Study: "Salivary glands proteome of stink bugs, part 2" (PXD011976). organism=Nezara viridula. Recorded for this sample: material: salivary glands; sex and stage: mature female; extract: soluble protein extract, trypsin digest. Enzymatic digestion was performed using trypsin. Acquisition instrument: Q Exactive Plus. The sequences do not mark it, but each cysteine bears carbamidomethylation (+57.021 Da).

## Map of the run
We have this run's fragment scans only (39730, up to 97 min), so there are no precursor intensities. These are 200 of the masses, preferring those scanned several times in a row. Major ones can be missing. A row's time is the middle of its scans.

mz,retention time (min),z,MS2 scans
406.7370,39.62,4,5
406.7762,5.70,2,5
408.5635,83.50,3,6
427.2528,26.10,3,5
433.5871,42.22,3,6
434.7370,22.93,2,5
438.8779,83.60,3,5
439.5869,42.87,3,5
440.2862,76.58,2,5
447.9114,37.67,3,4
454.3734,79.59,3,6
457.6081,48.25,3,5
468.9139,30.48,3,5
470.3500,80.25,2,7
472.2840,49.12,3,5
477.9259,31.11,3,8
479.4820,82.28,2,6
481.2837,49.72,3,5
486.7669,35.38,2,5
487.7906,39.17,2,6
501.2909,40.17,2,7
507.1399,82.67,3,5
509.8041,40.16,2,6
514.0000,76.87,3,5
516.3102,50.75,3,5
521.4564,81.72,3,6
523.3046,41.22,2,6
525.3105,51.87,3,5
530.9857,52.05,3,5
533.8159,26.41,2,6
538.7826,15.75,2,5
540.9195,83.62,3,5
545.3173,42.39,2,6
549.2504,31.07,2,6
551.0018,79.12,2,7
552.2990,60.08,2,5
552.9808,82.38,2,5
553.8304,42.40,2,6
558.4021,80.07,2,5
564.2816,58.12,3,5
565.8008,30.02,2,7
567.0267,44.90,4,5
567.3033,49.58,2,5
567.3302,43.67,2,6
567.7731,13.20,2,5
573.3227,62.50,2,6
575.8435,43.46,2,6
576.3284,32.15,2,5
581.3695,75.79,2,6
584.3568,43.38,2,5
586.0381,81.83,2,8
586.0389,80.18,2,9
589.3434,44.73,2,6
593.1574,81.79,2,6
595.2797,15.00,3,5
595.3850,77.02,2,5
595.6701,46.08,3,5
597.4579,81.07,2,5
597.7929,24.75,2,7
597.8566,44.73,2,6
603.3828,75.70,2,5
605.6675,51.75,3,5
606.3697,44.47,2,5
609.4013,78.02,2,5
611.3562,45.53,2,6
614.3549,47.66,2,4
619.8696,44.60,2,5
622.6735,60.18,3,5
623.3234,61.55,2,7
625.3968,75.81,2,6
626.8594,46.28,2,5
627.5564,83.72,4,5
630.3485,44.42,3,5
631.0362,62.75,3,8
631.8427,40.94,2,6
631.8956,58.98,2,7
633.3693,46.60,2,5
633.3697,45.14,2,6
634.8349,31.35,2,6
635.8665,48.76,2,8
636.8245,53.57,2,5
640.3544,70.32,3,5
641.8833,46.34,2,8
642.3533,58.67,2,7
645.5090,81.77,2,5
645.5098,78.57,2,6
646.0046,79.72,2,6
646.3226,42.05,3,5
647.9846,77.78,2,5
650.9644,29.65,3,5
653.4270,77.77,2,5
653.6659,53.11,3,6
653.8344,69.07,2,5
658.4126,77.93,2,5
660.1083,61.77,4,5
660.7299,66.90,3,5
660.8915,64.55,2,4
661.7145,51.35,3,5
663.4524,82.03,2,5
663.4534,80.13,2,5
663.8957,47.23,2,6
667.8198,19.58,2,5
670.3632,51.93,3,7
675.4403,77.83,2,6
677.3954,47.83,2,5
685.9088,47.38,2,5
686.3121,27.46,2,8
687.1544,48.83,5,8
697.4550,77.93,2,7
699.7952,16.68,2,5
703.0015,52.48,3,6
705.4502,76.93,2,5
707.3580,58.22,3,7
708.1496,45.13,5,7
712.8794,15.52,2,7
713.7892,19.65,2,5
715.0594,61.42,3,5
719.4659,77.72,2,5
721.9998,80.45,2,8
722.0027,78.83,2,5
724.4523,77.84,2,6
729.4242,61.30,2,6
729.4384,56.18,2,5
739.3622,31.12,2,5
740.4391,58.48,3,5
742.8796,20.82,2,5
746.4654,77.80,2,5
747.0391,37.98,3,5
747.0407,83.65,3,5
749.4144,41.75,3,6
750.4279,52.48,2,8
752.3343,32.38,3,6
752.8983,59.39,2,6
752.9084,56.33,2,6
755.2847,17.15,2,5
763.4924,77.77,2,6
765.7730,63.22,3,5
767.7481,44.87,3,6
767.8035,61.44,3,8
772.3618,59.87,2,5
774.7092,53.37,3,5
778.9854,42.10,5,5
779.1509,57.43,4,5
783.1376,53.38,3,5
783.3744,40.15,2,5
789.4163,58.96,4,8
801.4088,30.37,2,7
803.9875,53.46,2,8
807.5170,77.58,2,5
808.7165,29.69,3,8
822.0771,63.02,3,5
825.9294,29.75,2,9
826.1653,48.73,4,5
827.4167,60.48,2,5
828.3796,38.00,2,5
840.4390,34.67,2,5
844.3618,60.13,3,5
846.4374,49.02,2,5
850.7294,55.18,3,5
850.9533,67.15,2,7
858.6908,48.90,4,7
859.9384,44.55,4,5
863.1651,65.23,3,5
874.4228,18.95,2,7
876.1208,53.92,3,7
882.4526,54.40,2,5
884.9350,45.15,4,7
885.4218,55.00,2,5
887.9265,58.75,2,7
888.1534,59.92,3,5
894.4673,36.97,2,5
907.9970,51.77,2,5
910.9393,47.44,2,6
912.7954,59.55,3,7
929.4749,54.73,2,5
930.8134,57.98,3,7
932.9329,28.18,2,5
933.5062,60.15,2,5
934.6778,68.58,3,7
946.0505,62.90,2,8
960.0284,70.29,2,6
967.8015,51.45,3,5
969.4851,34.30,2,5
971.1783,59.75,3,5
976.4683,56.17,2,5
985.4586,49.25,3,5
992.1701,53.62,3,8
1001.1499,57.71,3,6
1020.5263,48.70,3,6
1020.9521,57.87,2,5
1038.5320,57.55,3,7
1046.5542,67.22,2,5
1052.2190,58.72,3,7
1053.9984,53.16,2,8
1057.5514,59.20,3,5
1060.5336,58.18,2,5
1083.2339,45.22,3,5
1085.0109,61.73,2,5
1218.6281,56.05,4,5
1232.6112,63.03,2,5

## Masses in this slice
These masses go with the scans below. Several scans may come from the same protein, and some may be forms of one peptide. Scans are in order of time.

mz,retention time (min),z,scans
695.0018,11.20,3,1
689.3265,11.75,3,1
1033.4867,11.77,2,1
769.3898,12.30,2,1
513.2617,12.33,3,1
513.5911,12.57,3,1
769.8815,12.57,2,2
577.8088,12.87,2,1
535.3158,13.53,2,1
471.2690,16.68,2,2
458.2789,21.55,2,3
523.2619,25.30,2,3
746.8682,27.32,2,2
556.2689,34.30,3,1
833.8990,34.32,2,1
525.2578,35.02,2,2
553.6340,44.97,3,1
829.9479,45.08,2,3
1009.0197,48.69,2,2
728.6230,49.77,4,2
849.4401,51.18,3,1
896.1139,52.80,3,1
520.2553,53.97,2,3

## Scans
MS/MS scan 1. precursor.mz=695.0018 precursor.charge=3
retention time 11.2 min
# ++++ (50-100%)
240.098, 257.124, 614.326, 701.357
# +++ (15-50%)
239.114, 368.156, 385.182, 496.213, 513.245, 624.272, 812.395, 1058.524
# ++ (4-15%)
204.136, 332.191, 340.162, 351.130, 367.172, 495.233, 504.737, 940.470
Ion assignments:
y2	204.136
b2-H2O	239.114
b2-NH3	240.098
b2	257.124
y3	332.191
b3-H2O	367.172
b3-NH3	368.156
b3	385.182
b4-H2O	495.233
b4-NH3	496.213
b4	513.245
y6	614.326
b5-NH3	624.272
y7	701.357
y8-NH3	812.395
y10	1058.524
Interpretation: QQQQQQQQTQQSPGQQGK
Match probability: 90%

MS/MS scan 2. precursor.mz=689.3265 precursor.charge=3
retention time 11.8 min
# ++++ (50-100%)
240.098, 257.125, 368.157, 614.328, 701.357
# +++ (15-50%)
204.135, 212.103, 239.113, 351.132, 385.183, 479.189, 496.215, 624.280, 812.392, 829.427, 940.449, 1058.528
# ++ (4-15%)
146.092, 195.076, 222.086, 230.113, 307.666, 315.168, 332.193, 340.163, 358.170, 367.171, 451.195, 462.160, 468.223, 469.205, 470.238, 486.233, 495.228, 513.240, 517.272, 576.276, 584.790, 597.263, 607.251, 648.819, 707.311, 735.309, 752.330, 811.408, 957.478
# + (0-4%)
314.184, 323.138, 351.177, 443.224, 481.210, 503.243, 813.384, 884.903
Against scan 1, this peptide measures about 17.03 Da lighter. Recurring here: scan 1's y2, y3, y6, y7 and y10. Shifted by that mass: scan 1's b2 to 240.098, b3 to 368.157, b4 to 496.215.
Ion assignments:
y2	204.135
a2	212.103
b2-H2O	222.086
internal-QT	230.113
b2	240.098
internal-QQ	257.125
y6(2+)	307.666
y3-H2O	314.184
y3-NH3	315.168
y3	332.193
a3	340.163
b3-NH3	351.132
internal-QQT	358.170
b3	368.157
internal-QQQ	385.183
y4-NH3	443.224
a4	468.223
y9-H2O(2+)	470.238
b4-NH3	479.189
internal-QQQT	486.233
b4	496.215
internal-QQQQ	513.240
y5	517.272
y11-H2O(2+)	584.790
b5-NH3	607.251
y6	614.328
b5	624.280
y12-H2O(2+)	648.819
y7	701.357
b6-NH3	735.309
b6	752.330
y8-H2O	811.408
y8-NH3	812.392
y8	829.427
y9-NH3	940.449
y9	957.478
y10	1058.528
Interpretation: [Gln->pyro-Glu]-QQQQQQQQTQQSPGQQGK
Match probability: 99%

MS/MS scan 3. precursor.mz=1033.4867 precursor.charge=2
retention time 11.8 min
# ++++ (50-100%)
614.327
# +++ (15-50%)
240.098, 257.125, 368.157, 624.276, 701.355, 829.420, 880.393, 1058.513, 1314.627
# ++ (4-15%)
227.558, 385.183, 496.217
The same neutral mass as scan 2, in a different charge state and at about the same time. The peaks in common include scan 2's b2, b3, b4, b5, y6, y7, y8 and y10.
Ion assignments:
b2	240.098
internal-QQ	257.125
b3	368.157
internal-QQQ	385.183
b4	496.217
y6	614.327
b5	624.276
y7	701.355
y8	829.420
b7	880.393
y10	1058.513
y12	1314.627
Interpretation: [Gln->pyro-Glu]-QQQQQQQQTQQSPGQQGK
Match probability: 99%

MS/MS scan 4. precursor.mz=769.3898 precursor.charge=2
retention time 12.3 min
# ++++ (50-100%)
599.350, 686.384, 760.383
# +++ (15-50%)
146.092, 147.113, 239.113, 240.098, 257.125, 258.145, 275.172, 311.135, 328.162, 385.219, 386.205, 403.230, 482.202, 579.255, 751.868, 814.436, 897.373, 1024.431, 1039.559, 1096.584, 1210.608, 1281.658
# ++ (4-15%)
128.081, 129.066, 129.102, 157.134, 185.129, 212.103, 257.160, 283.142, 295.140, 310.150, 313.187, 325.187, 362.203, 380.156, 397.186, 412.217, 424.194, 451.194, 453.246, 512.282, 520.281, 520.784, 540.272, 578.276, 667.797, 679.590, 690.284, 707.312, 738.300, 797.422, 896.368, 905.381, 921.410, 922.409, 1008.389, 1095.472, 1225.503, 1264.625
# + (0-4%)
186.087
Ion assignments:
y1-H2O	129.102
y1	147.113
internal-AN	186.087
b2-H2O	239.113
b2-NH3	240.098
b2	257.125
y2-H2O	257.160
y2-NH3	258.145
y2	275.172
internal-GPQ	283.142
b3-H2O	310.150
b3-NH3	311.135
internal-PVQ	325.187
b3	328.162
y3-H2O	385.219
y3-NH3	386.205
internal-NGPQ	397.186
y3	403.230
internal-QSPV	412.217
b4-H2O	424.194
internal-PVQQ	453.246
b5-NH3	482.202
y9(2+)	520.281
y9(2+) M+1	520.784
b6-NH3	579.255
y5	599.350
y6	686.384
b7-NH3	707.312
precursor-H2O(2+)	760.383
y7-NH3	797.422
y7	814.436
b9-H2O	921.410
b9-NH3	922.409
y9	1039.559
y10	1096.584
y12-NH3	1264.625
y12	1281.658
Interpretation: QQANGPQQSPVQQK
Match probability: 99%

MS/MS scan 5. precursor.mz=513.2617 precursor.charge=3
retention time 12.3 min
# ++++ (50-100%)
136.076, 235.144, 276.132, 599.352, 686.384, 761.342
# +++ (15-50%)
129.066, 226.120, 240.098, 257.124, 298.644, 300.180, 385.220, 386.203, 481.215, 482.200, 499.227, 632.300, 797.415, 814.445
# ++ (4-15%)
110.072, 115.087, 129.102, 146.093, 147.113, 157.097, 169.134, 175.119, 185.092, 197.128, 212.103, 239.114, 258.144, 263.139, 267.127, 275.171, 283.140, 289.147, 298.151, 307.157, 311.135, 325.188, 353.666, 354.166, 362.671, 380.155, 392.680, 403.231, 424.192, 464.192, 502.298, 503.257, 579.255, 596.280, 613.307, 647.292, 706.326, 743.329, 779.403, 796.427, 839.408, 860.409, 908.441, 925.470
Same neutral mass as scan 4, at another charge and at about the same time. Shared peaks include scan 4's b2, y1, y2, y3, y5, y6 and y7.
Ion assignments:
y1-H2O	129.102
y1	147.113
internal-SP-CO	157.097
internal-PV-CO	169.134
internal-SP	185.092
internal-PV	197.128
internal-PQ	226.120
b2-H2O	239.114
b2-NH3	240.098
b2	257.124
y2-NH3	258.144
y2	275.171
internal-GPQ	283.140
y5(2+)	300.180
b3-NH3	311.135
internal-PVQ	325.188
y3-H2O	385.220
y3-NH3	386.203
y3	403.231
b4-H2O	424.192
b5-H2O	481.215
b5-NH3	482.200
b5	499.227
y4	502.298
b6-NH3	579.255
b6	596.280
y5	599.352
y6	686.384
b7-H2O	706.326
y7-H2O	796.427
y7-NH3	797.415
y7	814.445
y8-NH3	925.470
Interpretation: QQANGPQQSPVQQK
Match probability: 99%

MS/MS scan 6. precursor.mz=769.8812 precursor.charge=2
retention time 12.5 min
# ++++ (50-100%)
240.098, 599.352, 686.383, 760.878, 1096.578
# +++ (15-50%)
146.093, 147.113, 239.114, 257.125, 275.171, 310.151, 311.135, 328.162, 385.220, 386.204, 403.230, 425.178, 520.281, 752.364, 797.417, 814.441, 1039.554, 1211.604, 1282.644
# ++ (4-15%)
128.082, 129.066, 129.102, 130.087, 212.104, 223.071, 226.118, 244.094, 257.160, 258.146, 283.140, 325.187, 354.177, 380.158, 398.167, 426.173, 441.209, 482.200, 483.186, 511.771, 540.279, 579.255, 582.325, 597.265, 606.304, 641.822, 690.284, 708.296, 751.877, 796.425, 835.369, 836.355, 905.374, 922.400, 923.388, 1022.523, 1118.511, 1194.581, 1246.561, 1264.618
Relative to scan 4, this peptide measures about 0.98 Da heavier. Shared peaks include that scan's y2, y3, y5, y6, y7, y9, y9(2+) and y10. Shifted by that mass: scan 4's y12 to 1282.644.
Ion assignments:
y1-H2O	129.102
y1-NH3	130.087
y1	147.113
internal-PQ	226.118
b2-H2O	239.114
b2-NH3	240.098
internal-AN[Deamidated]G	244.094
b2	257.125
y2-H2O	257.160
y2-NH3	258.146
y2	275.171
internal-GPQ	283.140
b3-H2O	310.151
b3-NH3	311.135
internal-PVQ	325.187
b3	328.162
internal-PQQ	354.177
y3-H2O	385.220
y3-NH3	386.204
internal-N[Deamidated]GPQ	398.167
y3	403.230
b4-H2O	425.178
internal-PQQS	441.209
b5-H2O	482.200
b5-NH3	483.186
y9-NH3(2+)	511.771
y9(2+)	520.281
y10-NH3(2+)	540.279
b6-H2O	579.255
y5-NH3	582.325
b6	597.265
y5	599.352
y11(2+)	606.304
y12(2+)	641.822
y6	686.383
b7-NH3	708.296
precursor-H2O(2+)	760.878
y7-H2O	796.425
y7-NH3	797.417
y7	814.441
b8-H2O	835.369
b8-NH3	836.355
b9-H2O	922.400
b9-NH3	923.388
y9-NH3	1022.523
y9	1039.554
y10	1096.578
y11-NH3	1194.581
y11	1211.604
y12-H2O	1264.618
y12	1282.644
Interpretation: QQAN[Deamidated]GPQQSPVQQK
Match probability: 99%

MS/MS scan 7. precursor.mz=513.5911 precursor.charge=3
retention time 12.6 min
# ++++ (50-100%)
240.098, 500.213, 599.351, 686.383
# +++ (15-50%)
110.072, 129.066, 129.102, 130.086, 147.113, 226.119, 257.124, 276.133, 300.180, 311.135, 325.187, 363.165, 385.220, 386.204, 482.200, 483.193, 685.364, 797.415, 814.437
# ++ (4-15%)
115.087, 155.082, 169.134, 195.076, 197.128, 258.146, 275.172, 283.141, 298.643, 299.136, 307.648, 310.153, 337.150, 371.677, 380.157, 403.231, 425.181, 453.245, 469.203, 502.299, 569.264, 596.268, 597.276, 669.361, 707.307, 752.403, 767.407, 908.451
Same neutral mass as scan 6, at another charge and at about the same time. Recurring here: scan 6's b2, y1, y2, y3, y5, y6 and y7.
Ion assignments:
y1-H2O	129.102
y1-NH3	130.086
y1	147.113
internal-GP	155.082
internal-PV-CO	169.134
internal-PV	197.128
internal-PQ	226.119
b2-NH3	240.098
b2	257.124
y2-NH3	258.146
y2	275.172
internal-GPQ	283.141
y5(2+)	300.180
b3-H2O	310.153
b3-NH3	311.135
internal-PVQ	325.187
y3-H2O	385.220
y3-NH3	386.204
y3	403.231
b4-H2O	425.181
internal-PVQQ	453.245
b5-H2O	482.200
b5	500.213
y4	502.299
y5	599.351
y6-NH3	669.361
y6	686.383
b7-H2O	707.307
y7-NH3	797.415
y7	814.437
Interpretation: QQAN[Deamidated]GPQQSPVQQK
Match probability: 90%

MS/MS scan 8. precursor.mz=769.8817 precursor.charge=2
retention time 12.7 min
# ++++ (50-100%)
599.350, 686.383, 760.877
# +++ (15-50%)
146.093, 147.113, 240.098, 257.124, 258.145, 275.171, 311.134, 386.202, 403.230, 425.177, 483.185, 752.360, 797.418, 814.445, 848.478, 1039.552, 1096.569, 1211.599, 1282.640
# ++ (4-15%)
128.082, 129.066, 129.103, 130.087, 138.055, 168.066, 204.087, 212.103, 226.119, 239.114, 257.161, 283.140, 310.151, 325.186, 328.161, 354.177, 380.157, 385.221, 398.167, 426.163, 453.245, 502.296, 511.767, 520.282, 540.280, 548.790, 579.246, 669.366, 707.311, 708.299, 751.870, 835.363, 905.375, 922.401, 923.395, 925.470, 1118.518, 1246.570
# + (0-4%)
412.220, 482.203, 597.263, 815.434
Same precursor as scan 6 and at about the same time. The peaks in common include scan 6's y5, y6, y7, y9, y9(2+), y10, y11 and y12.
Ion assignments:
y1-H2O	129.103
y1-NH3	130.087
y1	147.113
internal-PQ	226.119
b2-H2O	239.114
b2-NH3	240.098
b2	257.124
y2-H2O	257.161
y2-NH3	258.145
y2	275.171
internal-GPQ	283.140
b3-H2O	310.151
b3-NH3	311.134
internal-PVQ	325.186
b3	328.161
internal-PQQ	354.177
y3-H2O	385.221
y3-NH3	386.202
internal-N[Deamidated]GPQ	398.167
y3	403.230
internal-QSPV	412.220
b4-H2O	425.177
b4-NH3	426.163
internal-PVQQ	453.245
b5-H2O	482.203
b5-NH3	483.185
y4	502.296
y9-NH3(2+)	511.767
y9(2+)	520.282
y10-NH3(2+)	540.280
y10(2+)	548.790
b6-H2O	579.246
b6	597.263
y5	599.350
y6	686.383
b7-H2O	707.311
b7-NH3	708.299
precursor-H2O(2+)	760.877
y7-NH3	797.418
y7	814.445
b8-H2O	835.363
b9-H2O	922.401
y8-NH3	925.470
y9	1039.552
y10	1096.569
b11-H2O	1118.518
y11	1211.599
b12-H2O	1246.570
y12	1282.640
Interpretation: QQAN[Deamidated]GPQQSPVQQK
Match probability: 99%

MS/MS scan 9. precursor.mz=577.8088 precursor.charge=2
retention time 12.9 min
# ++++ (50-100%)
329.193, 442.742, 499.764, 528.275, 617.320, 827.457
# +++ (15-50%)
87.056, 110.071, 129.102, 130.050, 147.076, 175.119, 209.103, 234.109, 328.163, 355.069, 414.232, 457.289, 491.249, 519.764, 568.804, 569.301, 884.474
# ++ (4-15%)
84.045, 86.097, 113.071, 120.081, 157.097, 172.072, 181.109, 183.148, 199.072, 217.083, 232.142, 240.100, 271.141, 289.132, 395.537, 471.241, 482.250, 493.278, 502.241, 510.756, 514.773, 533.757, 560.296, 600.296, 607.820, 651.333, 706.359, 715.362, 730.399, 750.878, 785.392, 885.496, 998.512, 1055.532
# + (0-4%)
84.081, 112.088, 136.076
Ion assignments:
immonium K-NH3	84.081
immonium L/I	86.097
immonium N	87.056
immonium R-NH3	112.088
a2	129.102
b2	157.097
internal-GN	172.072
y1	175.119
y2	232.142
b3	271.141
internal-CK	289.132
b4	328.163
y3	329.193
y7(2+)	414.232
y8(2+)	442.742
y4	457.289
y9-NH3(2+)	491.249
y9(2+)	499.764
y10-NH3(2+)	519.764
y10(2+)	528.275
precursor-H2O(2+)	568.804
precursor-NH3(2+)	569.301
y5-NH3	600.296
y5	617.320
y6	730.399
y7	827.457
y8	884.474
Interpretation: VGNGPICKPGR
Match probability: 99%

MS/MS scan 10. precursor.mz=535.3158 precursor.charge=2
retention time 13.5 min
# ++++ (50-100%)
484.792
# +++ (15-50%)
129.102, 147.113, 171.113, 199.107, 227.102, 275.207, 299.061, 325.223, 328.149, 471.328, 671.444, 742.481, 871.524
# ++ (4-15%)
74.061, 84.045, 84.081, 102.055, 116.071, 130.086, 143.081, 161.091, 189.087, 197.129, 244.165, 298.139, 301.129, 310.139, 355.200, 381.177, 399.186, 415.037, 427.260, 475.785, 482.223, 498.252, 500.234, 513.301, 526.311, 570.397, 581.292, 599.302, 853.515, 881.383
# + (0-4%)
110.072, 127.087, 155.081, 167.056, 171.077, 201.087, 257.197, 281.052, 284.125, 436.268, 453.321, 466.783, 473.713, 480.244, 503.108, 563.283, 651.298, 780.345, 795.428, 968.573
Ion assignments:
a1	74.061
immonium E-H2O	84.045
immonium K-NH3	84.081
immonium E	102.055
y1-H2O	129.102
y1-NH3	130.086
y1	147.113
a2	171.113
internal-VP	197.129
b2	199.107
internal-EA	201.087
internal-PE	227.102
y2-H2O	257.197
y2	275.207
internal-PEA	298.139
b3-H2O	310.139
internal-PVK	325.223
b3	328.149
b4-H2O	381.177
b4	399.186
y8-H2O(2+)	427.260
y8(2+)	436.268
y4-H2O	453.321
y4	471.328
y9-H2O(2+)	475.785
b5-H2O	482.223
y9(2+)	484.792
internal-PEATV	498.252
b5	500.234
precursor-H2O(2+)	526.311
y5	570.397
b6-H2O	581.292
b6	599.302
y6	671.444
y7	742.481
b8	795.428
y8-H2O	853.515
y8	871.524
y9	968.573
Interpretation: TPEATVPVKK
Match probability: 99%

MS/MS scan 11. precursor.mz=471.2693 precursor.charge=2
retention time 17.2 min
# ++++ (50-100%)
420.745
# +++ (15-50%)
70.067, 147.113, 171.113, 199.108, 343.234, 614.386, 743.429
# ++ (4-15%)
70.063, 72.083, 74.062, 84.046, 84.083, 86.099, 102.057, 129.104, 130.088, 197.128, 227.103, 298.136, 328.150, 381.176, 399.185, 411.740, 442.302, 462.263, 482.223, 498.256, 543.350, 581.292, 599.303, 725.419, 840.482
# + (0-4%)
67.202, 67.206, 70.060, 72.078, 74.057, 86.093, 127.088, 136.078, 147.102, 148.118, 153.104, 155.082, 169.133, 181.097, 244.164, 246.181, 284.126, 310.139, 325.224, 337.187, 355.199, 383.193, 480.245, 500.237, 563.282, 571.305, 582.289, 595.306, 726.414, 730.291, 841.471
Against scan 10, the neutral mass is about 128.09 Da lighter. Shared peaks include that scan's b2, b3, b4, b5, b6 and y1. Shifted by that mass: that scan's y4 to 343.234 (y3 here), y5 to 442.302 (y4 here), y6 to 543.350 (y5 here), y7 to 614.386 (y6 here), y8 to 743.429 (y7 here).
Ion assignments:
y1-NH3	130.088
y1	147.113
y1 M+1	148.118
internal-VP-CO	169.133
a2	171.113
b2-H2O	181.097
internal-VP	197.128
b2	199.108
internal-PE	227.103
y2	246.181
b3-H2O	310.139
y3-H2O	325.224
b3	328.150
y3	343.234
b4-H2O	381.176
b4	399.185
y8-H2O(2+)	411.740
y8(2+)	420.745
y4	442.302
precursor-H2O(2+)	462.263
b5-H2O	482.223
internal-PEATV	498.256
b5	500.237
y5	543.350
a6	571.305
b6-H2O	581.292
internal-PEATVP	595.306
b6	599.303
y6	614.386
y7-H2O	725.419
y7	743.429
y8	840.482
Interpretation: TPEATVPVK
Match probability: 99%

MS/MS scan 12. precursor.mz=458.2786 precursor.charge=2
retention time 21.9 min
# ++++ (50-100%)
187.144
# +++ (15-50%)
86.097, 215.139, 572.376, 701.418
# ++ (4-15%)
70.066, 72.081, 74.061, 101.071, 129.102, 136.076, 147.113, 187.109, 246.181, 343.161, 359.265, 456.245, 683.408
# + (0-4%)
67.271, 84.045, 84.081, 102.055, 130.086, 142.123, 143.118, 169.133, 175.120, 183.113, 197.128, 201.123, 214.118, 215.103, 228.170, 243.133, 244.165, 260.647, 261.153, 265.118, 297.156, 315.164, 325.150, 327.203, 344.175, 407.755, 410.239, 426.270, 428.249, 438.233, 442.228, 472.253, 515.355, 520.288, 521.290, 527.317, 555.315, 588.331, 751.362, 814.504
Ion assignments:
immonium V	72.081
a1	74.061
immonium E-H2O	84.045
immonium K-NH3	84.081
immonium L/I	86.097
immonium E	102.055
y1-H2O	129.102
y1-NH3	130.086
y1	147.113
a2	187.144
b2-H2O	197.128
internal-GGV	214.118
b2	215.139
y2-H2O	228.170
internal-LE	243.133
y2	246.181
internal-GGVI	327.203
internal-EGGV	343.161
y3	359.265
y8(2+)	407.755
y5	515.355
y6	572.376
y7-H2O	683.408
y7	701.418
y8	814.504
Interpretation: TLEGGVIVK
Match probability: 99%

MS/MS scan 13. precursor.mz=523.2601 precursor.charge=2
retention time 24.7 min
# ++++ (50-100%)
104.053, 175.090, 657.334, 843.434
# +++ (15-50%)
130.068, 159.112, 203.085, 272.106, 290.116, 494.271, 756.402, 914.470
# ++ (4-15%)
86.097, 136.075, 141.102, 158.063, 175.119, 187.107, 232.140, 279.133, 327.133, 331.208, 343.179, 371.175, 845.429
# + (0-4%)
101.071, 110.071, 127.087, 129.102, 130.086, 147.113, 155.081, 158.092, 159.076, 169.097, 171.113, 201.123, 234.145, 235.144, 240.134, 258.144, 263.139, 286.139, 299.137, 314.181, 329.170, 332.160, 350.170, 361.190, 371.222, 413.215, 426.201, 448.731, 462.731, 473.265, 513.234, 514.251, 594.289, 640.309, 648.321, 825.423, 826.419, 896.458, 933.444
Ion assignments:
immonium M	104.053
immonium Y	136.075
y1-NH3	158.092
internal-AS	159.076
internal-SV-CO	159.112
internal-SV-H2O	169.097
a2	175.090
y1	175.119
internal-SV	187.107
b2	203.085
y2	232.140
internal-VY-CO	235.144
internal-ASV-H2O	240.134
internal-ASV	258.144
internal-VY	263.139
b3-H2O	272.106
b3	290.116
internal-YY-CO	299.137
y3-NH3	314.181
internal-YY	327.133
y5(2+)	329.170
y3	331.208
internal-SVY-H2O	332.160
internal-SVY	350.170
b4-H2O	371.175
y7-H2O(2+)	413.215
internal-VYY	426.201
y8-H2O(2+)	448.731
y4	494.271
internal-SVYY	513.234
precursor-H2O(2+)	514.251
y5-NH3	640.309
y5	657.334
y6	756.402
y7-H2O	825.423
y7	843.434
y8-H2O	896.458
y8	914.470
Interpretation: MASVYYVGR
Match probability: 99%

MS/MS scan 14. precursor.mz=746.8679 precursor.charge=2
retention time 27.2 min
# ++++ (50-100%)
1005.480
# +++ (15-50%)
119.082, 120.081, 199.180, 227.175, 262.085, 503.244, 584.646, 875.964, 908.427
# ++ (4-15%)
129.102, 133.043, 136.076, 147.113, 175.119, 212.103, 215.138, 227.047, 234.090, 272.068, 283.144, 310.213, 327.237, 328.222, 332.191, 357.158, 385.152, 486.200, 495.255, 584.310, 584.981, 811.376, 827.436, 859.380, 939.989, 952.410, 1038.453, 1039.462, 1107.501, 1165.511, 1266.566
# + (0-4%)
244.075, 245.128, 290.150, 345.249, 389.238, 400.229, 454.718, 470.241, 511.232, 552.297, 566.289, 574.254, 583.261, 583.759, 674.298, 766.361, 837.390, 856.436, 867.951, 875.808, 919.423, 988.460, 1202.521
Ion assignments:
y1-H2O	129.102
immonium C(cam)	133.043
immonium Y	136.076
y1	147.113
a2	199.180
internal-PN	212.103
internal-IT	215.138
b2	227.175
internal-TC-CO	234.090
internal-TC-H2O	244.075
internal-TC	262.085
b3-H2O	310.213
b3	328.222
y3	332.191
y8(2+)	454.718
b4-H2O	470.241
y4	495.255
y9(2+)	503.244
internal-PPNMA	511.232
y5	566.289
y10(2+)	583.261
y10(2+) M+1	583.759
internal-PPNMAY	674.298
y7	811.376
y8	908.427
y9-NH3	988.460
y9	1005.480
y10	1165.511
y11	1266.566
Interpretation: LITCPPNMAYGQK
Match probability: 99%

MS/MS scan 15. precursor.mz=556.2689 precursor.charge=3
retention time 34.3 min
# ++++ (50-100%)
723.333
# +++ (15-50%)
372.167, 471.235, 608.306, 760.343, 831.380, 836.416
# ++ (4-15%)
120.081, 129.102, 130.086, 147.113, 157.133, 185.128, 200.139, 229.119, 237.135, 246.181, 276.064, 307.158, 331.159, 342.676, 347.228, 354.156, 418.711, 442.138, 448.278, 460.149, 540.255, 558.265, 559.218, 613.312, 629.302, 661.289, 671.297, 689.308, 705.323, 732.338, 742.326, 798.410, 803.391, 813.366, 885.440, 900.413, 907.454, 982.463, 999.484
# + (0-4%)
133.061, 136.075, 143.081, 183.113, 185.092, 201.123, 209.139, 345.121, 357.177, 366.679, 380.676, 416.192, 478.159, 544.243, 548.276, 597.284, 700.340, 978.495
Ion assignments:
immonium F	120.081
y1-H2O	129.102
y1-NH3	130.086
internal-AA	143.081
y1	147.113
internal-AL-CO	157.133
internal-TV-H2O	183.113
internal-AL	185.128
internal-TV	201.123
internal-HV-CO	209.139
internal-LD	229.119
internal-HV	237.135
y2	246.181
internal-DC	276.064
y3	347.228
b3-H2O	354.156
b3	372.167
b7(2+)	380.676
b8(2+)	416.192
y7(2+)	418.711
y4	448.278
b4	471.235
internal-DCTT	478.159
b5-H2O	540.255
b5	558.265
y5	608.306
b6-H2O	671.297
b6	689.308
y6-H2O	705.323
y6	723.333
b7-H2O	742.326
b7	760.343
a8	803.391
b8-H2O	813.366
b8	831.380
y7	836.416
y8	907.454
y9	978.495
Interpretation: SFHVSMAALDCTTVK
Match probability: 99%

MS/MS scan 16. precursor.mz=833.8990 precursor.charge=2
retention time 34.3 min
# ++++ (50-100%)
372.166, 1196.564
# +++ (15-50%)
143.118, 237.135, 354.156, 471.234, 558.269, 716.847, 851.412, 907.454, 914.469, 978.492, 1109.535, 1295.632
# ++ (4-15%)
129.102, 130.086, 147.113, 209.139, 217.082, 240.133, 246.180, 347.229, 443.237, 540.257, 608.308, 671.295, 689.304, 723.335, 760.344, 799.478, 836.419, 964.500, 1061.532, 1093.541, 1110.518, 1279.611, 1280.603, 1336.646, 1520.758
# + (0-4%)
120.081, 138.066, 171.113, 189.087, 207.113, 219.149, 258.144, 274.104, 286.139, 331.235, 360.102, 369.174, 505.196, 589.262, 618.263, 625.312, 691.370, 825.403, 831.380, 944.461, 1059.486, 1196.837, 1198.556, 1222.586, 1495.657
The same neutral mass as scan 15, in a different charge state and at about the same time. The peaks in common include that scan's y1, y2, y3, y5, y6, y7, y8 and y9.
Ion assignments:
immonium F	120.081
y1-H2O	129.102
y1-NH3	130.086
y1	147.113
a2	207.113
internal-HV-CO	209.139
internal-HV	237.135
y2	246.180
y3	347.229
b3-H2O	354.156
b3	372.166
a4	443.237
b4	471.234
b5-H2O	540.257
b5	558.269
y5	608.308
b6-H2O	671.295
b6	689.304
y13(2+)	716.847
y6	723.335
b7	760.344
b8	831.380
y7	836.419
y8	907.454
b9	944.461
y9	978.492
b10	1059.486
y10	1109.535
y11	1196.564
y12	1295.632
Interpretation: SFHVSMAALDCTTVK
Match probability: 99%

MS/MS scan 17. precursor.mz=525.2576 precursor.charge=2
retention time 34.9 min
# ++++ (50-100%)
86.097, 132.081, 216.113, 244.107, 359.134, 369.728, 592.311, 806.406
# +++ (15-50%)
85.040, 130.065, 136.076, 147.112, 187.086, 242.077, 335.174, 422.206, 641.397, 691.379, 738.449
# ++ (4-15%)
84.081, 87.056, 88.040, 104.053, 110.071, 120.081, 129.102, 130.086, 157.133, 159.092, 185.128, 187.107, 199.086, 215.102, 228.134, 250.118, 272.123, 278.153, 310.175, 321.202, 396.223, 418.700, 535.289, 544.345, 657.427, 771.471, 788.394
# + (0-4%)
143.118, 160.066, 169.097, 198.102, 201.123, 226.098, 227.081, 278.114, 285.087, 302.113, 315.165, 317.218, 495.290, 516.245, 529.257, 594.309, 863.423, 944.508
Ion assignments:
immonium K-NH3	84.081
immonium L/I	86.097
immonium D	88.040
immonium M	104.053
y1-H2O	129.102
y1-NH3	130.086
y1	147.112
immonium W	159.092
internal-DV-CO	187.107
internal-LS	201.123
internal-DV	215.102
a2	216.113
b2-H2O	226.098
b2	244.107
internal-DVG	272.123
y2	278.153
internal-WD	302.113
internal-GLSG	315.165
y3	335.174
b3	359.134
y4	422.206
y5	535.289
y6	592.311
y7	691.379
y8-H2O	788.394
y8	806.406
Interpretation: GWDVGLSGMK
Match probability: 99%

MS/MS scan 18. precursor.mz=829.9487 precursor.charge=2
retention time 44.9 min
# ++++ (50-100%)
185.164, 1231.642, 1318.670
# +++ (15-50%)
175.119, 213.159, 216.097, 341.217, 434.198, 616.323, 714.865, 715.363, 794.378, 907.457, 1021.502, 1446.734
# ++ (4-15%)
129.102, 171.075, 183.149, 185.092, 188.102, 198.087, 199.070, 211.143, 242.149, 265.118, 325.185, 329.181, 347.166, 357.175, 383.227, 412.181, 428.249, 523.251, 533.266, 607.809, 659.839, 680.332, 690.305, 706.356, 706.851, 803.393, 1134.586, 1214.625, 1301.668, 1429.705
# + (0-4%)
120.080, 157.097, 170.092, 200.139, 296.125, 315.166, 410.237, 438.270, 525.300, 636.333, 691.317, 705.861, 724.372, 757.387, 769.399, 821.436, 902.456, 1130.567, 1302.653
Ion assignments:
immonium F	120.080
y1	175.119
internal-PL-CO	183.149
a2	185.164
internal-QS-CO	188.102
internal-QS-H2O	198.087
internal-PL	211.143
b2	213.159
internal-QS	216.097
internal-IQ	242.149
internal-PLN	325.185
internal-IQS	329.181
b3	341.217
y3	347.166
b4-H2O	410.237
b4	428.249
y4	434.198
internal-PLNL	438.270
b5	525.300
y5	533.266
y11-NH3(2+)	607.809
y11(2+)	616.323
y12(2+)	659.839
y6	680.332
y13-H2O(2+)	714.865
y13-H2O(2+) M+1	715.363
y7	794.378
precursor-NH3(2+)	821.436
y8	907.457
y9	1021.502
y10	1134.586
y11	1231.642
y12	1318.670
y13-NH3	1429.705
y13	1446.734
Interpretation: VIQSPLNLNFVSGDR
Match probability: 99%
Looks chimeric with: SPSGSLDLVLPEMEGK, charge 2, m/z 829.92; its peaks: b2 185.092, y6 690.305, y7 803.393, y8 902.456, y10 1130.567

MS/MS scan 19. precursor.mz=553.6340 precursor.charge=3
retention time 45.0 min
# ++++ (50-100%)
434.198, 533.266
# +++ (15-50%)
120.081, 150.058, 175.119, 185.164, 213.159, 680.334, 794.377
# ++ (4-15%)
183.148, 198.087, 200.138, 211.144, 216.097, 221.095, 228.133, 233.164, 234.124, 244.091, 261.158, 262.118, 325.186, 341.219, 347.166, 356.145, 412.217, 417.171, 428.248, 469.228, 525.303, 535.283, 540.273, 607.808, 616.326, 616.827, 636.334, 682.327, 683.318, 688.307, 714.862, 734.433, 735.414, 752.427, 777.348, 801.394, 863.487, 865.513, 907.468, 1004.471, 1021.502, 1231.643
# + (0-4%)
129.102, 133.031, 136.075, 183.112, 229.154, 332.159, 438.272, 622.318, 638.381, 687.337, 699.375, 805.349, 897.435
Same neutral mass as scan 18, in a different charge state and at about the same time. Shared peaks include that scan's y4, y5, y6, y7, y8, y9, y11 and y11(2+).
Ion assignments:
immonium F	120.081
y1	175.119
internal-PL-CO	183.148
a2	185.164
internal-QS-H2O	198.087
internal-LN-CO	200.138
internal-PL	211.144
b2	213.159
internal-QS	216.097
internal-LN	228.133
internal-NF-CO	234.124
internal-NF	262.118
internal-PLN	325.186
y6-NH3(2+)	332.159
b3	341.219
y3	347.166
internal-SPLN	412.217
y4-NH3	417.171
b4	428.248
y4	434.198
internal-PLNL	438.272
b5	525.303
y5	533.266
y11-NH3(2+)	607.808
y11(2+)	616.326
y11(2+) M+1	616.827
b6	638.381
y6	680.334
internal-PLNLNF	699.375
y13-H2O(2+)	714.862
b7	752.427
y7-NH3	777.348
y7	794.377
b8	865.513
y8	907.468
y9-NH3	1004.471
y9	1021.502
y11	1231.643
Interpretation: VIQSPLNLNFVSGDR
Match probability: 99%

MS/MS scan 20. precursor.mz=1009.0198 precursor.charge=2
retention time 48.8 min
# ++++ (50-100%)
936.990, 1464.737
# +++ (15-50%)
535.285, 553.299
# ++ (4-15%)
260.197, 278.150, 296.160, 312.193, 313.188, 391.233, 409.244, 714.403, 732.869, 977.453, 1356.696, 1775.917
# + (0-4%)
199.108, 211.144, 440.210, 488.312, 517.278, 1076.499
Ion assignments:
internal-PT	199.108
internal-IP	211.144
y2	260.197
internal-PPT-H2O	278.150
internal-PPT	296.160
internal-PTI	312.193
internal-PPTI	409.244
b5	440.210
y4	488.312
b6-H2O	535.285
b6	553.299
y13(2+)	732.869
y17(2+)	936.990
y13	1464.737
y16	1775.917
Interpretation: GSPPTIPGNSTLMFEVELK
Match probability: 90%

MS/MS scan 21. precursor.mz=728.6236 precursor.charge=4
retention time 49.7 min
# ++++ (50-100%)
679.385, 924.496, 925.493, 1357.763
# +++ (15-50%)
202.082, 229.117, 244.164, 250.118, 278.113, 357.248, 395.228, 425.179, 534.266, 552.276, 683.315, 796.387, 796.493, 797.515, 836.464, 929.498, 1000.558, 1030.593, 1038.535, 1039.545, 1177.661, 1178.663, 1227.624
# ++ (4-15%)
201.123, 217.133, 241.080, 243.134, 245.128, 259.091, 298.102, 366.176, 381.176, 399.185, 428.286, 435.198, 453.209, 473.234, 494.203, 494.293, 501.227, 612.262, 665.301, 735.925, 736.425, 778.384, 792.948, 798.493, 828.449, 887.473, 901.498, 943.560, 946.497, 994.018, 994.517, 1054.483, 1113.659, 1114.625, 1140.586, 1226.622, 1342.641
Ion assignments:
a2	201.123
internal-SN	202.082
internal-PF-CO	217.133
b2	229.117
internal-EE-H2O	241.080
internal-LE	243.134
y2	244.164
internal-PF	245.128
internal-EE	259.091
b3	366.176
b4-H2O	435.198
b4	453.209
b5-H2O	534.266
b5	552.276
b6-H2O	665.301
y11(2+)	679.385
b6	683.315
y12(2+)	735.925
y12(2+) M+1	736.425
b7-H2O	778.384
y13(2+)	792.948
y14(2+)	836.464
y7	887.473
y16(2+)	929.498
y17(2+)	994.018
y17(2+) M+1	994.517
y8	1000.558
b9	1054.483
y11	1357.763
Interpretation: EVHSVMLEEGESNIPFILCNLQKPK
Match probability: 99%

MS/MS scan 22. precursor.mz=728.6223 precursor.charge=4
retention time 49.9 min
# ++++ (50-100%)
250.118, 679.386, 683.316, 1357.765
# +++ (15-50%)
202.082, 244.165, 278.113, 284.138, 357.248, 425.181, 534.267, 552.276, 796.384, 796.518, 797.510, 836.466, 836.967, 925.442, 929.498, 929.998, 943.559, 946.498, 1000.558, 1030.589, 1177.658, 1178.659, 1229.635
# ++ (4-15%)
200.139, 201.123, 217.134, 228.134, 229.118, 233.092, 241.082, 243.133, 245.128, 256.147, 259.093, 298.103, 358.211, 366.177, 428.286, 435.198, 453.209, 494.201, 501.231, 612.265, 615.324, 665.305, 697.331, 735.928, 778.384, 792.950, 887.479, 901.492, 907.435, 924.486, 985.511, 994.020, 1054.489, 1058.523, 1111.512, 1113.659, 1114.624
The same precursor as scan 21 and at about the same time. The peaks in common include that scan's y8, y11, y11(2+), y12(2+), y13(2+), y14(2+), y16(2+) and y17(2+).
Ion assignments:
internal-NI-CO	200.139
a2	201.123
internal-SN	202.082
internal-PF-CO	217.134
internal-NI	228.134
b2	229.118
internal-EE-H2O	241.082
internal-LE	243.133
y2	244.165
internal-PF	245.128
internal-EE	259.093
internal-IPF	358.211
b3	366.177
b4-H2O	435.198
b4	453.209
b5-H2O	534.267
b5	552.276
b6-H2O	665.305
y11(2+)	679.386
b6	683.316
y12(2+)	735.928
b7-H2O	778.384
y13(2+)	792.950
y14(2+)	836.466
y14(2+) M+1	836.967
y7	887.479
b8-H2O	907.435
b8	925.442
y16(2+)	929.498
y16(2+) M+1	929.998
y17-NH3(2+)	985.511
y17(2+)	994.020
y8	1000.558
b9	1054.489
b10	1111.512
y11	1357.765
Interpretation: EVHSVMLEEGESNIPFILCNLQKPK
Match probability: 99%

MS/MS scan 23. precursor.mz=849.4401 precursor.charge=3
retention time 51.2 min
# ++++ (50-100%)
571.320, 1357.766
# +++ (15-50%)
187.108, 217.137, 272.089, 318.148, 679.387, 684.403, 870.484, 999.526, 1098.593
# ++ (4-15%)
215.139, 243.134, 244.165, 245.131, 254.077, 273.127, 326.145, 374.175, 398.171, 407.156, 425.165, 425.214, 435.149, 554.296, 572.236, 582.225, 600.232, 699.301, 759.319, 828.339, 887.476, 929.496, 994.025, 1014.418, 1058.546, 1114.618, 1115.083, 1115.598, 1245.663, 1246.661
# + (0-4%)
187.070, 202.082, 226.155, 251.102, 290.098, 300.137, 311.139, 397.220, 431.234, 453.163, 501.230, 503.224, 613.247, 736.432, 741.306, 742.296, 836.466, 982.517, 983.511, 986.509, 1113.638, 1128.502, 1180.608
Compared with scan 22, the neutral mass is about 365.16 Da lighter. The peaks in common include scan 22's y2, y7, y11, y11(2+), y14(2+), y16(2+) and y17(2+). Shifted by that mass: that scan's b6 to 318.148 (b3 here).
Ion assignments:
b2	187.108
y2-H2O	226.155
y2	244.165
b3-H2O	300.137
b3	318.148
internal-MLE	374.175
b4	431.234
y11(2+)	679.387
y14(2+)	836.466
y7	887.476
y16(2+)	929.496
y17(2+)	994.025
y18(2+)	1058.546
y9	1113.638
y19(2+)	1115.083
y20(2+)	1180.608
y11	1357.766
Interpretation: SVMLEEGESNIPFILCNLQKPK
Match probability: 90%

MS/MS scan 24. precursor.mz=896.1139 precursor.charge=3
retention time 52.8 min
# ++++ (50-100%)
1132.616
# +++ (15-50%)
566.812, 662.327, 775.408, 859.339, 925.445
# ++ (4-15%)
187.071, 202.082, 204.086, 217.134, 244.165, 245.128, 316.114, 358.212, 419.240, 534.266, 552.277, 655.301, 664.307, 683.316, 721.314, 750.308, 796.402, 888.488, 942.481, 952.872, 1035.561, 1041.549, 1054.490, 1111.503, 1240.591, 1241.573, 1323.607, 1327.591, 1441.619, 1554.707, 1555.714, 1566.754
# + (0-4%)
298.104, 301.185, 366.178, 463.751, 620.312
Against scan 22, the neutral mass is about 225.14 Da lighter. Recurring here: that scan's b3, b5, b6, b8, b9 and b10. Shifted by that mass, divided by the ion's charge: that scan's y7 to 662.327 (y5 here), y8 to 775.408 (y6 here), y11 to 1132.616 (y9 here), y11(2+) to 566.812 (y9(2+) here).
Ion assignments:
internal-EG	187.071
internal-SN	202.082
internal-PF-CO	217.134
internal-PF	245.128
internal-EEG-H2O	298.104
internal-EEG	316.114
internal-IPF	358.212
b3	366.178
b5-H2O	534.266
b5	552.277
y9(2+)	566.812
y5	662.327
b6	683.316
b13(2+)	721.314
y6	775.408
b7	796.402
y7	888.488
b8	925.445
y8	1035.561
b9	1054.490
b10	1111.503
y9	1132.616
b12	1327.591
b13	1441.619
b14	1554.707
Interpretation: EVHSVMLEEGESNIPFILCNLQK
Match probability: 99%

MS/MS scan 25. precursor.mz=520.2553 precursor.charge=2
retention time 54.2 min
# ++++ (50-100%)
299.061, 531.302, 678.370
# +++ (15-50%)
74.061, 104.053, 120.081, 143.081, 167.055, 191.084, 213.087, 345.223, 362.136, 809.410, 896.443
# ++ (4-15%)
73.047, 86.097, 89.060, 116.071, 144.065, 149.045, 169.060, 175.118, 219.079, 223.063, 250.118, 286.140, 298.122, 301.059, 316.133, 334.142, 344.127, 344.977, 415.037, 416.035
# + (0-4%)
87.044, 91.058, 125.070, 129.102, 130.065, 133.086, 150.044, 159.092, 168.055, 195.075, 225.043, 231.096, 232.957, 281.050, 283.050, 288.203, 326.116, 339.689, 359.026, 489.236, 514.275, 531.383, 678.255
Ion assignments:
immonium T	74.061
immonium L/I	86.097
immonium M	104.053
a1	116.071
immonium F	120.081
b1	144.065
immonium W	159.092
y1	175.118
internal-SM-CO	191.084
b2-H2O	213.087
internal-SM	219.079
b2	231.096
y2	288.203
a3	334.142
y5(2+)	339.689
b3-H2O	344.127
y3	345.223
b3	362.136
y4-NH3	514.275
y4	531.302
y5	678.370
y6	809.410
y7	896.443
Interpretation: [Acetyl]-TSMFWGLR
Match probability: 99%

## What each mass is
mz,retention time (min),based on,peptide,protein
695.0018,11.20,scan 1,QQQQQQQQTQQSPGQQGK,FK506-binding protein (A0A9P0MEG7)
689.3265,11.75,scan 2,[Gln->pyro-Glu]-QQQQQQQQTQQSPGQQGK,FK506-binding protein (A0A9P0MEG7)
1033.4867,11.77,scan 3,[Gln->pyro-Glu]-QQQQQQQQTQQSPGQQGK,FK506-binding protein (A0A9P0MEG7)
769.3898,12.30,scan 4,QQANGPQQSPVQQK,FK506-binding protein (A0A9P0MEG7)
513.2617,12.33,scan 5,QQANGPQQSPVQQK,FK506-binding protein (A0A9P0MEG7)
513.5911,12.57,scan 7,QQAN[Deamidated]GPQQSPVQQK,FK506-binding protein (A0A9P0MEG7)
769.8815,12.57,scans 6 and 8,QQAN[Deamidated]GPQQSPVQQK,FK506-binding protein (A0A9P0MEG7)
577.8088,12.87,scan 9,VGNGPICKPGR,FK506-binding protein (A0A9P0MEG7)
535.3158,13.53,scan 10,TPEATVPVKK,FK506-binding protein (A0A9P0MEG7)
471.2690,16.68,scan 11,TPEATVPVK,FK506-binding protein (A0A9P0MEG7)
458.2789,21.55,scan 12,TLEGGVIVK,FK506-binding protein (A0A9P0MEG7)
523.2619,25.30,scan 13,MASVYYVGR,FK506-binding protein (A0A9P0MEG7)
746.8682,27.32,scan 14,LITCPPNMAYGQK,FK506-binding protein (A0A9P0MEG7)
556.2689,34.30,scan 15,SFHVSMAALDCTTVK,FK506-binding protein (A0A9P0MEG7)
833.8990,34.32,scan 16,SFHVSMAALDCTTVK,FK506-binding protein (A0A9P0MEG7)
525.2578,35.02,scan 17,GWDVGLSGMK,FK506-binding protein (A0A9P0MEG7)
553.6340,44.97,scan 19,VIQSPLNLNFVSGDR,FK506-binding protein (A0A9P0MEG7)
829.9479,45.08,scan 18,VIQSPLNLNFVSGDR,FK506-binding protein (A0A9P0MEG7)
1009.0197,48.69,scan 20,GSPPTIPGNSTLMFEVELK,FK506-binding protein (A0A9P0MEG7)
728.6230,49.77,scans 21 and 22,EVHSVMLEEGESNIPFILCNLQKPK,FK506-binding protein (A0A9P0MEG7)
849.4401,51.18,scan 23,SVMLEEGESNIPFILCNLQKPK,FK506-binding protein (A0A9P0MEG7)
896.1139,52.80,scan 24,EVHSVMLEEGESNIPFILCNLQK,FK506-binding protein (A0A9P0MEG7)
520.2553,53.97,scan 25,[Acetyl]-TSMFWGLR,FK506-binding protein (A0A9P0MEG7)

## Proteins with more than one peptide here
- Scans 1, 2, 3, 4, 5, 6, 7, 8, 9, 10, 11, 12, 13, 14, 15, 16, 17, 18, 19, 20, 21, 22, 23, 24 and 25: 16 peptides of FK506-binding protein (NEZAVI_LOCUS6572, A0A9P0MEG7). These scans cover residues 2-9, 23-37, 41-80, 244-261, 264-277, 286-304, 308-327, 356-365 and 371-402 of its 405 residues.